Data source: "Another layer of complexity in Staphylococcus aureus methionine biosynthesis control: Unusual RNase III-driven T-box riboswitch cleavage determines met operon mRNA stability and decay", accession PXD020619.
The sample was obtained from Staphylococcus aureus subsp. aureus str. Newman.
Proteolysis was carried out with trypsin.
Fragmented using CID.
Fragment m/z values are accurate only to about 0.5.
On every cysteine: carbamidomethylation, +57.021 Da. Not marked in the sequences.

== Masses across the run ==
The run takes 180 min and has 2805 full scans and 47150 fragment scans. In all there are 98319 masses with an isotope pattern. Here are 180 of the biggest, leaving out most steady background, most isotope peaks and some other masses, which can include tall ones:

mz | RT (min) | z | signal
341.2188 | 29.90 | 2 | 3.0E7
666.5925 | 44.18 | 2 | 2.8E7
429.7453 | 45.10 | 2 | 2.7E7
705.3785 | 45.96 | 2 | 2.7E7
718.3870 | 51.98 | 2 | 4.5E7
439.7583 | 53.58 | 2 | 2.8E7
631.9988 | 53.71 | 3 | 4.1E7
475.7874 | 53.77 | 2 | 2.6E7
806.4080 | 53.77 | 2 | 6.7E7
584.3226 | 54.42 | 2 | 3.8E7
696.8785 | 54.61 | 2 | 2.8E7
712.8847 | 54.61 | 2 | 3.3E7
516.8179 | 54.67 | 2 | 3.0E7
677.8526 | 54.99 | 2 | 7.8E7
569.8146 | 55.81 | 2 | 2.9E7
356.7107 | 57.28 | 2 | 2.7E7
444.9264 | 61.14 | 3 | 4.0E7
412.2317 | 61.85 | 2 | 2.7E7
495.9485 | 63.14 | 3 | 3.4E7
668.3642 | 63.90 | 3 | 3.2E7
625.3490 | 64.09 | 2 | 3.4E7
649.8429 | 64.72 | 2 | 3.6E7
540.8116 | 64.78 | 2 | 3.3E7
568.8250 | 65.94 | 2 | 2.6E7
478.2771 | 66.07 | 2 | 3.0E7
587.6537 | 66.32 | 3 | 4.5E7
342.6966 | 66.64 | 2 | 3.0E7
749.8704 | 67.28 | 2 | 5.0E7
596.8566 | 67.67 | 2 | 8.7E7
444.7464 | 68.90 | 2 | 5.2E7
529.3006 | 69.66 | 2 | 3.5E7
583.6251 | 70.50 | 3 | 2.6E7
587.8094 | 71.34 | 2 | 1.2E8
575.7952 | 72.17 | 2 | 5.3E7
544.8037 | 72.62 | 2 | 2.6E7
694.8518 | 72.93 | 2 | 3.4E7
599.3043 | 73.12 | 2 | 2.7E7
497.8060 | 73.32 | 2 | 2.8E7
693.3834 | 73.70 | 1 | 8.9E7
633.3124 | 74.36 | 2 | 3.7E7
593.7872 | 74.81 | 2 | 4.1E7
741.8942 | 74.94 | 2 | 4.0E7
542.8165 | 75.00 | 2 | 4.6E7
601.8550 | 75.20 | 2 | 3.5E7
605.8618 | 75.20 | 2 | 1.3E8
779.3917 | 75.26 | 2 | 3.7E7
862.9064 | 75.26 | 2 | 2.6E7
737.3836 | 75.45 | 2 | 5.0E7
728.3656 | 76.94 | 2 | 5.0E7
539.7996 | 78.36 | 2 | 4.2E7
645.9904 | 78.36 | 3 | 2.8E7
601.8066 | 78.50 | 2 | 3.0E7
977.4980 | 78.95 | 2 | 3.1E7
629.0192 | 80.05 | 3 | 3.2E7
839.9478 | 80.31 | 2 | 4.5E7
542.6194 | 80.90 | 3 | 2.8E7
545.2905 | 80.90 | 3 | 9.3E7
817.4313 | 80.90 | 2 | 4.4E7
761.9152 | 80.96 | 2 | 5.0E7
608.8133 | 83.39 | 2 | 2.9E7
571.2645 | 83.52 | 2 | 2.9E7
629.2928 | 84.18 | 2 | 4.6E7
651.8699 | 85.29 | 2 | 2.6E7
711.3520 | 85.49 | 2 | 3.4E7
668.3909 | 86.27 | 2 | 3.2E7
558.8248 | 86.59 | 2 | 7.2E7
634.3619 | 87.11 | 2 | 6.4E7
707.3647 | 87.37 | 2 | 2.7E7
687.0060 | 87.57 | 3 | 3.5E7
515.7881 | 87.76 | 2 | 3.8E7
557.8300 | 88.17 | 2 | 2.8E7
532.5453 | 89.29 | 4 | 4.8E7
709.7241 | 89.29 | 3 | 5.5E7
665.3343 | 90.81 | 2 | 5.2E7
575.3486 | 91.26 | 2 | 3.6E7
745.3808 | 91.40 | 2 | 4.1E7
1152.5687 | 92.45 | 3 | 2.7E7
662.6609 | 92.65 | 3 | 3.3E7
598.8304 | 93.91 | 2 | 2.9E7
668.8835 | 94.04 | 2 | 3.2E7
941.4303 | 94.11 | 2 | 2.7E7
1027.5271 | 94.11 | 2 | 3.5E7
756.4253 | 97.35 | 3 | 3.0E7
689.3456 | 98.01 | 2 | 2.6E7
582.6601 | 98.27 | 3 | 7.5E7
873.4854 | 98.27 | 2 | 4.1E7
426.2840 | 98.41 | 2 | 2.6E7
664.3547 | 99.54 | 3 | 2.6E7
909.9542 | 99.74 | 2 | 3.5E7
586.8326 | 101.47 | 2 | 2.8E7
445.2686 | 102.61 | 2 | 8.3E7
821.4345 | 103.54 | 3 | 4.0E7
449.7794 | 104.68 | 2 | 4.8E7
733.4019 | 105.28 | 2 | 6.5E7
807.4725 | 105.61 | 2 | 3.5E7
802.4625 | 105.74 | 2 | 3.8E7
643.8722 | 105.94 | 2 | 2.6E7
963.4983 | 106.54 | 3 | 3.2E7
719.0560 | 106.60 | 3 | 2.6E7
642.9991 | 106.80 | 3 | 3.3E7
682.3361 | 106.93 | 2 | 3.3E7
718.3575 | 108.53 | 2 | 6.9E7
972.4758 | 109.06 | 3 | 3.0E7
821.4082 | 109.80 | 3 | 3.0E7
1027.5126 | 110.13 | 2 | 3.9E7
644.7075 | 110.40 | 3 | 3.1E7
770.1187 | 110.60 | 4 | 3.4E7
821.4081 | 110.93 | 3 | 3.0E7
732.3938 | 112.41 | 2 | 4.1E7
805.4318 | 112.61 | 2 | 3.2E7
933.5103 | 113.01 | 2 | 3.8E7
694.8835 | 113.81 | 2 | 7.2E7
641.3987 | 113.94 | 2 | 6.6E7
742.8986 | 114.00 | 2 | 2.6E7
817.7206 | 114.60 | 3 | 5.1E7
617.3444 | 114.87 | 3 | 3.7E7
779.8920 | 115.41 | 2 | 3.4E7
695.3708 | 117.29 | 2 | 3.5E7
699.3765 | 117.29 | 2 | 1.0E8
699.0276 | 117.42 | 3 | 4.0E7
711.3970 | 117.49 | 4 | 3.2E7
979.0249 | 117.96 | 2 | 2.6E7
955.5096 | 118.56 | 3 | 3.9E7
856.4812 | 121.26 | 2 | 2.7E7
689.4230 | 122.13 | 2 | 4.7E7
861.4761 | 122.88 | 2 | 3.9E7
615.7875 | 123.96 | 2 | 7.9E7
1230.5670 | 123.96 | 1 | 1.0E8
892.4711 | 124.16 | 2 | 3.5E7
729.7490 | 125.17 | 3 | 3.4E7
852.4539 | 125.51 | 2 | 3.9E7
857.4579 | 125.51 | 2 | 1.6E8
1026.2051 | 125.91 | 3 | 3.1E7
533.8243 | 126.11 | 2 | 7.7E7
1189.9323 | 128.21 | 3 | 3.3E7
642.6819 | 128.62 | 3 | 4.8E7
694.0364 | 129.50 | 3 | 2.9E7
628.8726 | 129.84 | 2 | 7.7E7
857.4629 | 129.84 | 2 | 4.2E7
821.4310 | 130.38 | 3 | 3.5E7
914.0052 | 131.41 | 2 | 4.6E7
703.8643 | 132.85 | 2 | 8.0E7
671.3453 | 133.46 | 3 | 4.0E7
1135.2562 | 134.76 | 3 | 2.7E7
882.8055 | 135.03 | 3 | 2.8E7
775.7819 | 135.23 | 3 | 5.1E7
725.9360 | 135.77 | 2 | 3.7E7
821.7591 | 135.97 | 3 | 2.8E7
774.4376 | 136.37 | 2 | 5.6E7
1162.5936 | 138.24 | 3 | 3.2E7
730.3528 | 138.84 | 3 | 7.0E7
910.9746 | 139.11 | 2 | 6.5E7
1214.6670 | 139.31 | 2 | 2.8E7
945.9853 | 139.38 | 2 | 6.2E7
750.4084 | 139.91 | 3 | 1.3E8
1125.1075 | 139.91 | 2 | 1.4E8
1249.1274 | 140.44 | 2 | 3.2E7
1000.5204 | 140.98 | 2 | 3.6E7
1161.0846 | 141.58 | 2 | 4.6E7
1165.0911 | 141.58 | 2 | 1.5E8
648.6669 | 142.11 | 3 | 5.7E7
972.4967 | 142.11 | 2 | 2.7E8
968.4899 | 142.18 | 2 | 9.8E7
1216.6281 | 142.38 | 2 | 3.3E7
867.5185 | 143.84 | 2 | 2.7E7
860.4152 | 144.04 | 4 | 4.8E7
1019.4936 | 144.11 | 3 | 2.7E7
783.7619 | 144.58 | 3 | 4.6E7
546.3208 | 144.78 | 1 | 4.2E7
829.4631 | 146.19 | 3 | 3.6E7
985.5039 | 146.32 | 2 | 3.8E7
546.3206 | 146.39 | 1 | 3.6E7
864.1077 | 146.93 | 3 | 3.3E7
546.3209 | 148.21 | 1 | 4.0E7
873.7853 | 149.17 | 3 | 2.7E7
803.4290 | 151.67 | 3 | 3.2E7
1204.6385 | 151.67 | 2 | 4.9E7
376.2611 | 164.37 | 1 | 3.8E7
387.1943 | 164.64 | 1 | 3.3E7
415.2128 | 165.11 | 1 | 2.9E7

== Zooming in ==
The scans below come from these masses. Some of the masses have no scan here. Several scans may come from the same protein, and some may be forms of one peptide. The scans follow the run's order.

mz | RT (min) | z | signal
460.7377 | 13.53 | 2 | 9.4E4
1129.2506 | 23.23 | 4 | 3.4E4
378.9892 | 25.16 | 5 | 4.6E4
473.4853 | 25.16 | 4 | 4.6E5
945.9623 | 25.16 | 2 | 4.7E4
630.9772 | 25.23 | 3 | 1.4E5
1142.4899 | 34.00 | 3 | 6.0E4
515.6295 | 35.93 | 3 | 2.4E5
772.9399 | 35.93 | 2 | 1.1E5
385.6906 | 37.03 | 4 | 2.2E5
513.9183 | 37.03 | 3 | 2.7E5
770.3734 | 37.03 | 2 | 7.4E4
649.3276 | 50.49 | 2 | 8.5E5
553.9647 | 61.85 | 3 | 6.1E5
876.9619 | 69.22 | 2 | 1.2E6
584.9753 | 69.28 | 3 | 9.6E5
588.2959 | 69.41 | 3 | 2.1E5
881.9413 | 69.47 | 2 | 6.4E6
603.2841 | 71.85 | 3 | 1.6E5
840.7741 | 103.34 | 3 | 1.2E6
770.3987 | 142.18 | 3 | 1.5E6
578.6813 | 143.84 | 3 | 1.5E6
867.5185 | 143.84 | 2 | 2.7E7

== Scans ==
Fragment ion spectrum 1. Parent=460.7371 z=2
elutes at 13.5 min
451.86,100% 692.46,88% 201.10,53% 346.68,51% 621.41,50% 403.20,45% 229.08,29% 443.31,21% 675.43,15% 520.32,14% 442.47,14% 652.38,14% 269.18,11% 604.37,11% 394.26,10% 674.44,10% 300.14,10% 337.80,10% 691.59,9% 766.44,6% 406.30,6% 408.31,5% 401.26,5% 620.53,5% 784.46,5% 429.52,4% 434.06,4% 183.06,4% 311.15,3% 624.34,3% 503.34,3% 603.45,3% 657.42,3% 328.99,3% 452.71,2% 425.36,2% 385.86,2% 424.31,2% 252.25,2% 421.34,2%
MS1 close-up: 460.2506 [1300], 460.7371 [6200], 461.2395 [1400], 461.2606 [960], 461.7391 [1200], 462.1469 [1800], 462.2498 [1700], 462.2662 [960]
Proposed sequence: DLATNHNK[Label:13C(6)15N(2)] - 99%
Protein: Elastin-binding protein EbpS (ebpS, A6QH29)
Fragment assignments: parent-H2O++ 451.86; y6 692.46; a2 201.10; y6++ 346.68; y5 621.41; y7++ 403.20; b2 229.08; y6-NH3 675.43; y4 520.32; b6 652.38; y2 269.18; y5-NH3 604.37; y7-H2O++ 394.26; y6-H2O 674.44; b3 300.14; y6-H2O++ 337.80; b7 766.44; y3 406.30; b4 401.26; y5++ 311.15; a6 624.34; y4-NH3 503.34; y5-H2O 603.45; y2-NH3 252.25

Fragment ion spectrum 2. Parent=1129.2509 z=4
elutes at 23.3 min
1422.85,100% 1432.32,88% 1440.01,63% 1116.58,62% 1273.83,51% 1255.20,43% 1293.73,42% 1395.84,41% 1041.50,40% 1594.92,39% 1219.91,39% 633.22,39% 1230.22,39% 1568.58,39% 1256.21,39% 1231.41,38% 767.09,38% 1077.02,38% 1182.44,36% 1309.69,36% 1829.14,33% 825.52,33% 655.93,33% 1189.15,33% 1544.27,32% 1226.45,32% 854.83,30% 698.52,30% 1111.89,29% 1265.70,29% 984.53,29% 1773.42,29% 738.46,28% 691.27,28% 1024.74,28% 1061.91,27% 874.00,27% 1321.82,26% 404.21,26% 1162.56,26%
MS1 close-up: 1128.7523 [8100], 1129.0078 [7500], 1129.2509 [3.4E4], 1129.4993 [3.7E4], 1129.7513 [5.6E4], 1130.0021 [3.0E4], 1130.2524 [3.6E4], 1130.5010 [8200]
Proposed sequence: ATK[Label:13C(6)15N(2)]DESDNDQNNANQANNQAQNNQNQQQANQNQQQQQQR[Label:13C(6)15N(4)] - 60%
Protein: Elastin-binding protein EbpS (ebpS, A6QH29), if the peptide is right
Fragment assignments: b26++ 1440.01; y23++ 1395.84; y19++ 1182.44; y10 1309.69; y6 825.52; b11 1226.45; b9 984.53; b7-NH3 738.46; y11++ 691.27

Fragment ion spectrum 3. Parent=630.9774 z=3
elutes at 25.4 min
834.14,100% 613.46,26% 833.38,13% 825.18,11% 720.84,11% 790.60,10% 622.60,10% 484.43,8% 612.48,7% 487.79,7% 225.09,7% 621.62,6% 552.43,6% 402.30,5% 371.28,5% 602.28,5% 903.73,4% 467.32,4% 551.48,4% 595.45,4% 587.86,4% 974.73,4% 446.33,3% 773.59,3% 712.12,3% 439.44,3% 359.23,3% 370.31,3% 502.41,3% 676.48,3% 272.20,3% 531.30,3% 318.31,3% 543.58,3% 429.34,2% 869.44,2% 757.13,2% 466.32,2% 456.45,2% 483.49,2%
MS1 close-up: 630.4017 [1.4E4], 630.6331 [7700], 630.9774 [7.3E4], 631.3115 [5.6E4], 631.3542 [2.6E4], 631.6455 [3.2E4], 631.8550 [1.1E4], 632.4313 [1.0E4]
Proposed sequence: SHPEPIEDNDK[Label:13C(6)15N(2)]HDTIK[Label:13C(6)15N(2)] - 85%
Protein: Elastin-binding protein EbpS (ebpS, A6QH29)
Fragment assignments: y14++ 834.14; y14-H2O++ 825.18; y12++ 720.84; b7 790.60; y4 484.43; y5 621.62; y9++ 551.48

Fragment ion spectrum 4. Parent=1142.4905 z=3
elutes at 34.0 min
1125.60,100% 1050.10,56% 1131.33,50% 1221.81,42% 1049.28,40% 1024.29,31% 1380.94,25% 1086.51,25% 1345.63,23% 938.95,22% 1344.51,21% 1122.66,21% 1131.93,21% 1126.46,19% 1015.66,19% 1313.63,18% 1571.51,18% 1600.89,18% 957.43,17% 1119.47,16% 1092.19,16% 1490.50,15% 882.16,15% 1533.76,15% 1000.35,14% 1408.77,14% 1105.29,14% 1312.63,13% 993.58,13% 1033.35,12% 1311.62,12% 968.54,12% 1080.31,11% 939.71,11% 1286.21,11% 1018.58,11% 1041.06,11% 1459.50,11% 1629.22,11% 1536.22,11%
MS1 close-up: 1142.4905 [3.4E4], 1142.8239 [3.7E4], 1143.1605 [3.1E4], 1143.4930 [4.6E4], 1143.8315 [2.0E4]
Proposed sequence: QVESSHSTESQEPSHQDSTPQHEEEYYNK[Label:13C(6)15N(2)] - 60%
Protein: Elastin-binding protein EbpS (ebpS, A6QH29), if the peptide is right
Fragment assignments: y17++ 1049.28; y10 1344.51; y8 1119.47; y16++ 1000.35; b12-H2O 1311.62

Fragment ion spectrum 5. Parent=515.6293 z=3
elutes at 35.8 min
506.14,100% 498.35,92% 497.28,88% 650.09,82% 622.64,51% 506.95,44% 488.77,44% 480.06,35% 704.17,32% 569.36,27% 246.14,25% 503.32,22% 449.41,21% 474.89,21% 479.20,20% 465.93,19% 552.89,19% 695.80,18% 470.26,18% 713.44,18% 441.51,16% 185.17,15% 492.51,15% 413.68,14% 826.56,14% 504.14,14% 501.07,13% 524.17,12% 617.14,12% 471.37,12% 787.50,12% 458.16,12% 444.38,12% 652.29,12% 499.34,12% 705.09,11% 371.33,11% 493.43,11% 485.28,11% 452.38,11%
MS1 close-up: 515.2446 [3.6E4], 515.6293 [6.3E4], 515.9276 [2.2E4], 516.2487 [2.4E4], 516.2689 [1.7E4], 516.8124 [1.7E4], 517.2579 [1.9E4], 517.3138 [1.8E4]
Proposed sequence: K[Label:13C(6)15N(2)]GAAIGAGTAGLAGGAASK[Label:13C(6)15N(2)] - 99%
Protein: Elastin-binding protein EbpS (ebpS, A6QH29)
Fragment assignments: y6 498.35; b12++ 488.77; b12-H2O++ 480.06; y7 569.36; b5 449.41; b14++ 552.89; b16++ 617.14; b17++ 652.29; y6 isotope 499.34

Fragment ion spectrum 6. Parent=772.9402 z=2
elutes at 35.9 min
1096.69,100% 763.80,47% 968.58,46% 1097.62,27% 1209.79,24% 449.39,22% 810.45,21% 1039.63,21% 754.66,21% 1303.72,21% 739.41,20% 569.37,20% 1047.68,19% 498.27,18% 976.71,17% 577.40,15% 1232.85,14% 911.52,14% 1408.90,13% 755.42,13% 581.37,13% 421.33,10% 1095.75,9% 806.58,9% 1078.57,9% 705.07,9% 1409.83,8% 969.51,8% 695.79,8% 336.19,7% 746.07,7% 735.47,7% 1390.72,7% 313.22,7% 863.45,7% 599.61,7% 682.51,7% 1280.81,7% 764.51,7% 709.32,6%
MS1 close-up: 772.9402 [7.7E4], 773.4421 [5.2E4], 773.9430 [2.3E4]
Same neutral mass as scan 5, at another charge and at about the same time. The peaks in common include scan 5's b5, y6 and y7.
Proposed sequence: K[Label:13C(6)15N(2)]GAAIGAGTAGLAGGAASK[Label:13C(6)15N(2)] - 99%
Protein: Elastin-binding protein EbpS (ebpS, A6QH29)
Fragment assignments: y14 1096.69; parent-H2O++ 763.80; y12 968.58; y14 isotope 1097.62; y15 1209.79; b5 449.39; y10 810.45; y13 1039.63; b17 1303.72; y9 739.41; y7 569.37; b13 1047.68; y6 498.27; b12 976.71; b7 577.40; b16 1232.85; y11 911.52; y18 1408.90; b15++ 581.37; a5 421.33; b10 806.58; y14-H2O 1078.57; y18++ 705.07; y18 isotope 1409.83; y12 isotope 969.51; b4 336.19; b9 735.47; y3 313.22; b11 863.45; y8 682.51; y16 1280.81

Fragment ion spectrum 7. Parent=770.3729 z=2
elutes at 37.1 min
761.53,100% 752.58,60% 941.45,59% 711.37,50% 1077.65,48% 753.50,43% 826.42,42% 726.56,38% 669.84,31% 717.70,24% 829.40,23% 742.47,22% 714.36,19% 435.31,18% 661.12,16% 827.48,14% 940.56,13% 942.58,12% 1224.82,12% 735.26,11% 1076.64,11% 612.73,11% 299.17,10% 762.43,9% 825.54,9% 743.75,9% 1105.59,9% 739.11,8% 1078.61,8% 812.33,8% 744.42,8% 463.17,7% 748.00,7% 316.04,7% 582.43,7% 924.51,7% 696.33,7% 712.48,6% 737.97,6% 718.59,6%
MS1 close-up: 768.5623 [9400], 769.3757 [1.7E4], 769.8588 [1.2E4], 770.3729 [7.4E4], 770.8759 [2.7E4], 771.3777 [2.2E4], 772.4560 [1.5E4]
Proposed sequence: SNNFK[Label:13C(6)15N(2)]DDFEK[Label:13C(6)15N(2)]NR[Label:13C(6)15N(4)] - 99%
Protein: Elastin-binding protein EbpS (ebpS, A6QH29)
Fragment assignments: parent-H2O++ 761.53; y7 941.45; y5 711.37; y8 1077.65; y6 826.42; y10++ 669.84; b7 829.40; b6 714.36; y3 435.31; y6 isotope 827.48; y7 isotope 942.58; y9 1224.82; y2 299.17; b9 1105.59; y8 isotope 1078.61; b7-NH3 812.33; b4 463.17; b3 316.04; b5-NH3 582.43; y7-NH3 924.51; b6-H2O 696.33; y5 isotope 712.48

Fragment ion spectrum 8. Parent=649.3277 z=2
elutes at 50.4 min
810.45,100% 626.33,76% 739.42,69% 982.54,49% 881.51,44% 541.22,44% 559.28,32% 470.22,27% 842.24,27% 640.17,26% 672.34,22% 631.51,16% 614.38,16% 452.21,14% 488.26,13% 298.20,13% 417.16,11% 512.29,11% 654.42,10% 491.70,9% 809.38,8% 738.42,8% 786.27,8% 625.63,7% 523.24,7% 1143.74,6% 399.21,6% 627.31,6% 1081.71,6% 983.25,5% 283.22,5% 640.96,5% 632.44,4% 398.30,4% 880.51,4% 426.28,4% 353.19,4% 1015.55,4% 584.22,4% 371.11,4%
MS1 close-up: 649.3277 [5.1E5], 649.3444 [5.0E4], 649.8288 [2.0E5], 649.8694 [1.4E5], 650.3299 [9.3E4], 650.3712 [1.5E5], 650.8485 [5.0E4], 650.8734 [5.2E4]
Proposed sequence: DTVTAAINNDGAK[Label:13C(6)15N(2)] - 99%
Protein: Phenol-soluble modulin beta 1 (NWMN_1084, A0A0H3KCA8)
Fragment assignments: y8 810.45; y6 626.33; y7 739.42; y10 982.54; y9 881.51; y11++ or b6-H2O 541.22; b6 559.28; b5-H2O 470.22; parent-H2O++ 640.17; b7 672.34; b5 488.26; b3-H2O 298.20; b4 417.16; y5 512.29; b7-H2O 654.42; y10++ 491.70; b12 1143.74; b4-H2O 399.21; y6 isotope 627.31; y11 1081.71; y3 283.22; y4 398.30; b10 1015.55

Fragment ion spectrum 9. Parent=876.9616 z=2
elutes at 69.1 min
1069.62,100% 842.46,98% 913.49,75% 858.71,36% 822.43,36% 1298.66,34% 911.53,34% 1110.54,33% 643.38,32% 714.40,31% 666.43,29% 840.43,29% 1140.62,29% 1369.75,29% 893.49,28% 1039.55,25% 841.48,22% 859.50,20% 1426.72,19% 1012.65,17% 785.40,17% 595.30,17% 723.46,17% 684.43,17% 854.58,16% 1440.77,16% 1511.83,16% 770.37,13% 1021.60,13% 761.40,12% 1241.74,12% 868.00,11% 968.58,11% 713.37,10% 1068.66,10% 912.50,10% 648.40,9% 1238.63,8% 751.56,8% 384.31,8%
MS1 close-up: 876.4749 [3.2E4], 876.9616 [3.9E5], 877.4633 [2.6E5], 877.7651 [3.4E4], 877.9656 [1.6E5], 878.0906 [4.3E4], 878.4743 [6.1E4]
Proposed sequence: AAAIGAGTAGVAGAAGAMAASK[Label:13C(6)15N(2)] - 99%
Protein: Elastin-binding protein EbpS (ebpS, A6QH29)
Fragment assignments: y13 1069.62; y10 842.46; y11 913.49; b11-H2O 822.43; y16 1298.66; b12 911.53; b15 1110.54; y7 643.38; y8 714.40; b9-H2O 666.43; b11 840.43; y14 1140.62; y17 or b18 1369.75; b12-H2O 893.49; b14 1039.55; y18 1426.72; y12 1012.65; y9 785.40; b8-H2O 595.30; b10-H2O 723.46; b9 684.43; b19 1440.77; b20 1511.83; y19++ 770.37; b14-H2O 1021.60; y19-H2O++ 761.40; y15 1241.74; parent-H2O++ 868.00; b13 968.58; a10 713.37; b12 isotope 912.50; b17 1238.63; y4 or b5 384.31

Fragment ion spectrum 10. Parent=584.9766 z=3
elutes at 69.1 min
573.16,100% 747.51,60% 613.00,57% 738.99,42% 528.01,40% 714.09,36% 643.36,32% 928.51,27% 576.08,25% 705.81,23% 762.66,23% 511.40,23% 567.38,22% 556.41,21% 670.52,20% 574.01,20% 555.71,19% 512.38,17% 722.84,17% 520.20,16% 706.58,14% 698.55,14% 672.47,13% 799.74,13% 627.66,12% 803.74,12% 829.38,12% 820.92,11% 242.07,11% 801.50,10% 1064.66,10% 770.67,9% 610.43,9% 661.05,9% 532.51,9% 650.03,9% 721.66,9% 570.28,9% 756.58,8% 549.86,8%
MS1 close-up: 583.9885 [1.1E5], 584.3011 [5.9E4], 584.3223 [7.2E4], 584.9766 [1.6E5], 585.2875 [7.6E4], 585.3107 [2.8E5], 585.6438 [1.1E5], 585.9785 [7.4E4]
Proposed sequence: AAAIGAGTAGVAGAAGAMAASK[Label:13C(6)15N(2)] - 80%
Protein: Elastin-binding protein EbpS (ebpS, A6QH29), if the peptide is right
Fragment assignments: b20-H2O++ 747.51; y8 or y18++ 714.09; y7 643.36; b14-H2O++ 511.40; b15++ 555.71; b14++ 520.20; b21++ 799.74; y2 242.07; y19++ 770.67; y16++ 650.03; b20++ 756.58

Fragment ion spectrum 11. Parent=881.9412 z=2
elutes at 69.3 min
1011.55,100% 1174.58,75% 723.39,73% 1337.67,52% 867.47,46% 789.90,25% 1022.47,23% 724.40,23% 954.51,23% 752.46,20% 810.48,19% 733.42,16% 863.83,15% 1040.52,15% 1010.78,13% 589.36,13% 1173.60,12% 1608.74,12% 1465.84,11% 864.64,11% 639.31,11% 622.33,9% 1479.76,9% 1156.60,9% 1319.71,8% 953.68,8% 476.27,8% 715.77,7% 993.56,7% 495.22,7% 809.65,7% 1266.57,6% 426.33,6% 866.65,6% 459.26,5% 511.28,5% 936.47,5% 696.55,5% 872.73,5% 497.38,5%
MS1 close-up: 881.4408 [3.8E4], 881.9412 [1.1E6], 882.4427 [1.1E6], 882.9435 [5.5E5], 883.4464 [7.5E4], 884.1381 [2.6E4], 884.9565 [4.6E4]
Proposed sequence: IAIQYYGSGSPENVEK[Label:13C(6)15N(2)] - 99%
Protein: Elastin-binding protein EbpS (ebpS, A6QH29)
Fragment assignments: y10 1011.55; y11 1174.58; y6 723.39; y12 1337.67; y8 867.47; y14++ 789.90; b10-H2O 1022.47; y6 isotope 724.40; y9 954.51; b6 752.46; y7 810.48; y13++ 733.42; b10 1040.52; b5 589.36; b15 1608.74; y13 1465.84; b14 1479.76; y11-H2O 1156.60; y12-H2O 1319.71; b9 953.68; y10-H2O 993.56; b7 809.65; b12 1266.57; b4 426.33; y4 497.38

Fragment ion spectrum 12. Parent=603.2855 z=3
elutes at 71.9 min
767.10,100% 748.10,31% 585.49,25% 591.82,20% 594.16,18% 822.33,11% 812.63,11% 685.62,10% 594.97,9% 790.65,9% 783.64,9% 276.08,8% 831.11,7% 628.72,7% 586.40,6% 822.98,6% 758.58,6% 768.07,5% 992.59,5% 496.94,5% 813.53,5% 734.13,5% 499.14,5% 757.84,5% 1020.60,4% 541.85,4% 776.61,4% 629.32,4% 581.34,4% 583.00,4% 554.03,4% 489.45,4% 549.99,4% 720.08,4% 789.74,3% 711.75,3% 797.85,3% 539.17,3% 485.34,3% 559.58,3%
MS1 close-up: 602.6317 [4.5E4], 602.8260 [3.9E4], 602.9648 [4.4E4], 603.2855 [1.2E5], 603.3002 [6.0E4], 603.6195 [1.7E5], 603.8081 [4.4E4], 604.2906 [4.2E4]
Proposed sequence: FQYIHVDEYQDTNK[Label:13C(6)15N(2)] - 99%
Protein: ATP-dependent DNA helicase PcrA (pcrA, P64318)
Fragment assignments: y12++ 767.10; y13-NH3++ or y13-H2O++ 822.33; y11++ 685.62; b2 276.08; y13++ 831.11; y10++ 628.72; y8 1020.60; b11++ 720.08; y4 485.34

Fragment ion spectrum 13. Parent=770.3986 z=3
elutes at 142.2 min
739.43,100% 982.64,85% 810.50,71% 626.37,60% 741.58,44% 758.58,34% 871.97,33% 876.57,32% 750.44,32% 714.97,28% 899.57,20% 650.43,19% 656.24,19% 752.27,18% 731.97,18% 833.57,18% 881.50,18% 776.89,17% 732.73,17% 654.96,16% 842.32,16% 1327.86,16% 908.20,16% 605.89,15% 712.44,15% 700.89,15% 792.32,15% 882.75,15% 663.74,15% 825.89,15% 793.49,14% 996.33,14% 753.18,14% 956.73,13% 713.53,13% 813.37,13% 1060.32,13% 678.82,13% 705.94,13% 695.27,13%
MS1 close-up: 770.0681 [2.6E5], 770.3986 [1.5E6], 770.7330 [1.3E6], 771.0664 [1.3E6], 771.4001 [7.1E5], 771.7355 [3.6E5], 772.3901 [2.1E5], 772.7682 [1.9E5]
Relative to scan 8, this peptide measures about 1011.53 Da heavier. The peaks in common include that scan's y6, y7, y8, y9 and y10.
Proposed sequence: MEGLFNAIK[Label:13C(6)15N(2)]DTVTAAINNDGAK[Label:13C(6)15N(2)] - 90%
Protein: Phenol-soluble modulin beta 1 (NWMN_1084, A0A0H3KCA8)
Fragment assignments: y7 739.43; y10 982.64; y8 810.50; y6 626.37; b14-H2O++ 741.58; b8 876.57; b14++ 750.44; b13++ 714.97; b17++ 899.57; b16-H2O++ 833.57; y9 881.50; b12 1327.86; b11-H2O++ 605.89; b18++ 956.73; b13-H2O++ 705.94

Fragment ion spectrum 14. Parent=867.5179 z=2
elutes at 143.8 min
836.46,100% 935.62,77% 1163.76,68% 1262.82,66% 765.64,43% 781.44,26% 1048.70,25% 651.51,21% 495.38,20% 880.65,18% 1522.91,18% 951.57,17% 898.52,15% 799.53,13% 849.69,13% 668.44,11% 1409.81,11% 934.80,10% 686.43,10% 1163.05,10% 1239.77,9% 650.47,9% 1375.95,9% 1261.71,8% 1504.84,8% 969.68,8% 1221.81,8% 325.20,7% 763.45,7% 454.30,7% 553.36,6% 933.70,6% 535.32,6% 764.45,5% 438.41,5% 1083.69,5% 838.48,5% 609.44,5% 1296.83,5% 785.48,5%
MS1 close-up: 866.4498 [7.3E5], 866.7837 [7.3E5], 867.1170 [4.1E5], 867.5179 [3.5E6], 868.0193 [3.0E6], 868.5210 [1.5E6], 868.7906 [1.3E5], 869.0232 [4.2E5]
Proposed sequence: LGTSIVDIVANGVGLLGK[Label:13C(6)15N(2)] - 99%
Protein: a variant or close relative of Phenol-soluble modulin beta 1 (NWMN_1084, A0A0H3KCA8)
Fragment assignments: y9 836.46; y10 935.62; y12 1163.76; y13 1262.82; y8 765.64; b8-H2O 781.44; y11 1048.70; y7 651.51; y5 495.38; b9-H2O 880.65; b16 1522.91; b10-H2O 951.57; b9 898.52; b8 799.53; b7-H2O 668.44; b15 1409.81; b7 686.43; b13 1239.77; y14 1375.95; b16-H2O 1504.84; b10 969.68; b13-H2O 1221.81; y3 325.20; b5-H2O 454.30; b6-H2O 553.36; y4 438.41; b11 1083.69; b14 1296.83

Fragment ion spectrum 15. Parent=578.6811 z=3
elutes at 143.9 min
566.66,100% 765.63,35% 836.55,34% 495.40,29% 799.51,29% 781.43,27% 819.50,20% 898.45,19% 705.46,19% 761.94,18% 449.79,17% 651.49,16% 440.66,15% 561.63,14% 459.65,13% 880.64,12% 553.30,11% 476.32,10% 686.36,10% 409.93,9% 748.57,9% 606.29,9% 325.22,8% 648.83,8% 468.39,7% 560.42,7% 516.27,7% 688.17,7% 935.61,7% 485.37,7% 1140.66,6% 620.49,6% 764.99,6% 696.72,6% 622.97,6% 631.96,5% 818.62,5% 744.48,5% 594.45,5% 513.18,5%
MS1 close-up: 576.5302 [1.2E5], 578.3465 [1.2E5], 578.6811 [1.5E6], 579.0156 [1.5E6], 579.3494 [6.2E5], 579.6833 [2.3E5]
Same neutral mass as scan 14, in a different charge state and at about the same time. The peaks in common include that scan's b8, b9, y3, y5, y7, y8, y9 and y10.
Proposed sequence: LGTSIVDIVANGVGLLGK[Label:13C(6)15N(2)] - 99%
Protein: a variant or close relative of Phenol-soluble modulin beta 1 (NWMN_1084, A0A0H3KCA8)
Fragment assignments: y8 765.63; y9 836.55; y5 495.40; b8 799.51; b8-H2O or b17-H2O++ 781.43; y9-NH3 819.50; b9 898.45; b15++ 705.46; b16++ 761.94; b9++ 449.79; y7 651.49; b9-H2O 880.64; b6-H2O 553.30; b10-H2O++ 476.32; b7 686.36; y8-NH3 748.57; y3 325.22; b14++ 648.83; y10++ 468.39; y10 935.61; b10++ 485.37; b12 1140.66; b13++ 620.49; y13-H2O++ 622.97; y13++ 631.96; y6 594.45

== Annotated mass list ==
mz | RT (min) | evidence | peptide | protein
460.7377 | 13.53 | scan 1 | DLATNHNK[Label:13C(6)15N(2)] | ebpS
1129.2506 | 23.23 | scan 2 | ATK[Label:13C(6)15N(2)]DESDNDQNNANQANNQAQNNQNQQQANQNQQQQQQR[Label:13C(6)15N(4)] (uncertain) | ebpS, if the peptide is right
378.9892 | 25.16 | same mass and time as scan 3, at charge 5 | SHPEPIEDNDK[Label:13C(6)15N(2)]HDTIK[Label:13C(6)15N(2)] | ebpS
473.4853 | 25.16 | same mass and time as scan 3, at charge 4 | SHPEPIEDNDK[Label:13C(6)15N(2)]HDTIK[Label:13C(6)15N(2)] | ebpS
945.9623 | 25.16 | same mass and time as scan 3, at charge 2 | SHPEPIEDNDK[Label:13C(6)15N(2)]HDTIK[Label:13C(6)15N(2)] | ebpS
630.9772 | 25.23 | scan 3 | SHPEPIEDNDK[Label:13C(6)15N(2)]HDTIK[Label:13C(6)15N(2)] | ebpS
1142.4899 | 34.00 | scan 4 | QVESSHSTESQEPSHQDSTPQHEEEYYNK[Label:13C(6)15N(2)] (uncertain) | ebpS, if the peptide is right
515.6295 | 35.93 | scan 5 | K[Label:13C(6)15N(2)]GAAIGAGTAGLAGGAASK[Label:13C(6)15N(2)] | ebpS
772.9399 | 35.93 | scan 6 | K[Label:13C(6)15N(2)]GAAIGAGTAGLAGGAASK[Label:13C(6)15N(2)] | ebpS
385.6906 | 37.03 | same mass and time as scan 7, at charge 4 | SNNFK[Label:13C(6)15N(2)]DDFEK[Label:13C(6)15N(2)]NR[Label:13C(6)15N(4)] | ebpS
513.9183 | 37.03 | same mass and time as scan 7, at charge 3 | SNNFK[Label:13C(6)15N(2)]DDFEK[Label:13C(6)15N(2)]NR[Label:13C(6)15N(4)] | ebpS
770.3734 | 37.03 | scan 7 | SNNFK[Label:13C(6)15N(2)]DDFEK[Label:13C(6)15N(2)]NR[Label:13C(6)15N(4)] | ebpS
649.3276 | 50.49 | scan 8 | DTVTAAINNDGAK[Label:13C(6)15N(2)] | Phenol-soluble modulin beta 1 (A0A0H3KCA8)
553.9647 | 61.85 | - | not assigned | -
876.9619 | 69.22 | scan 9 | AAAIGAGTAGVAGAAGAMAASK[Label:13C(6)15N(2)] | ebpS
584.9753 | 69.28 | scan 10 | AAAIGAGTAGVAGAAGAMAASK[Label:13C(6)15N(2)] (uncertain) | ebpS, if the peptide is right
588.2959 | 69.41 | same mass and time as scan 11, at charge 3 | IAIQYYGSGSPENVEK[Label:13C(6)15N(2)] | ebpS
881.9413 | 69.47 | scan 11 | IAIQYYGSGSPENVEK[Label:13C(6)15N(2)] | ebpS
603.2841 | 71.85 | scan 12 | FQYIHVDEYQDTNK[Label:13C(6)15N(2)] | pcrA
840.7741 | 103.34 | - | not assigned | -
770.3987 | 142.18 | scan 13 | MEGLFNAIK[Label:13C(6)15N(2)]DTVTAAINNDGAK[Label:13C(6)15N(2)] | Phenol-soluble modulin beta 1 (A0A0H3KCA8)
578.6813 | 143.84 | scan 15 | LGTSIVDIVANGVGLLGK[Label:13C(6)15N(2)] | a variant or close relative of Phenol-soluble modulin beta 1 (A0A0H3KCA8)
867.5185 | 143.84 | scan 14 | LGTSIVDIVANGVGLLGK[Label:13C(6)15N(2)] | a variant or close relative of Phenol-soluble modulin beta 1 (A0A0H3KCA8)

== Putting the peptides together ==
- Scans 1, 3, 5, 6, 7, 9 and 11: 6 peptides of Elastin-binding protein EbpS (ebpS, A6QH29). These scans cover residues 2-13, 61-68, 128-143, 205-226, 264-282 and 450-465 of its 486 residues. Scans 2, 4 and 10 may belong here too.
- Scans 8, 13, 14 and 15: 3 peptides of Phenol-soluble modulin beta 1 (NWMN_1084, A0A0H3KCA8) or of its close relatives.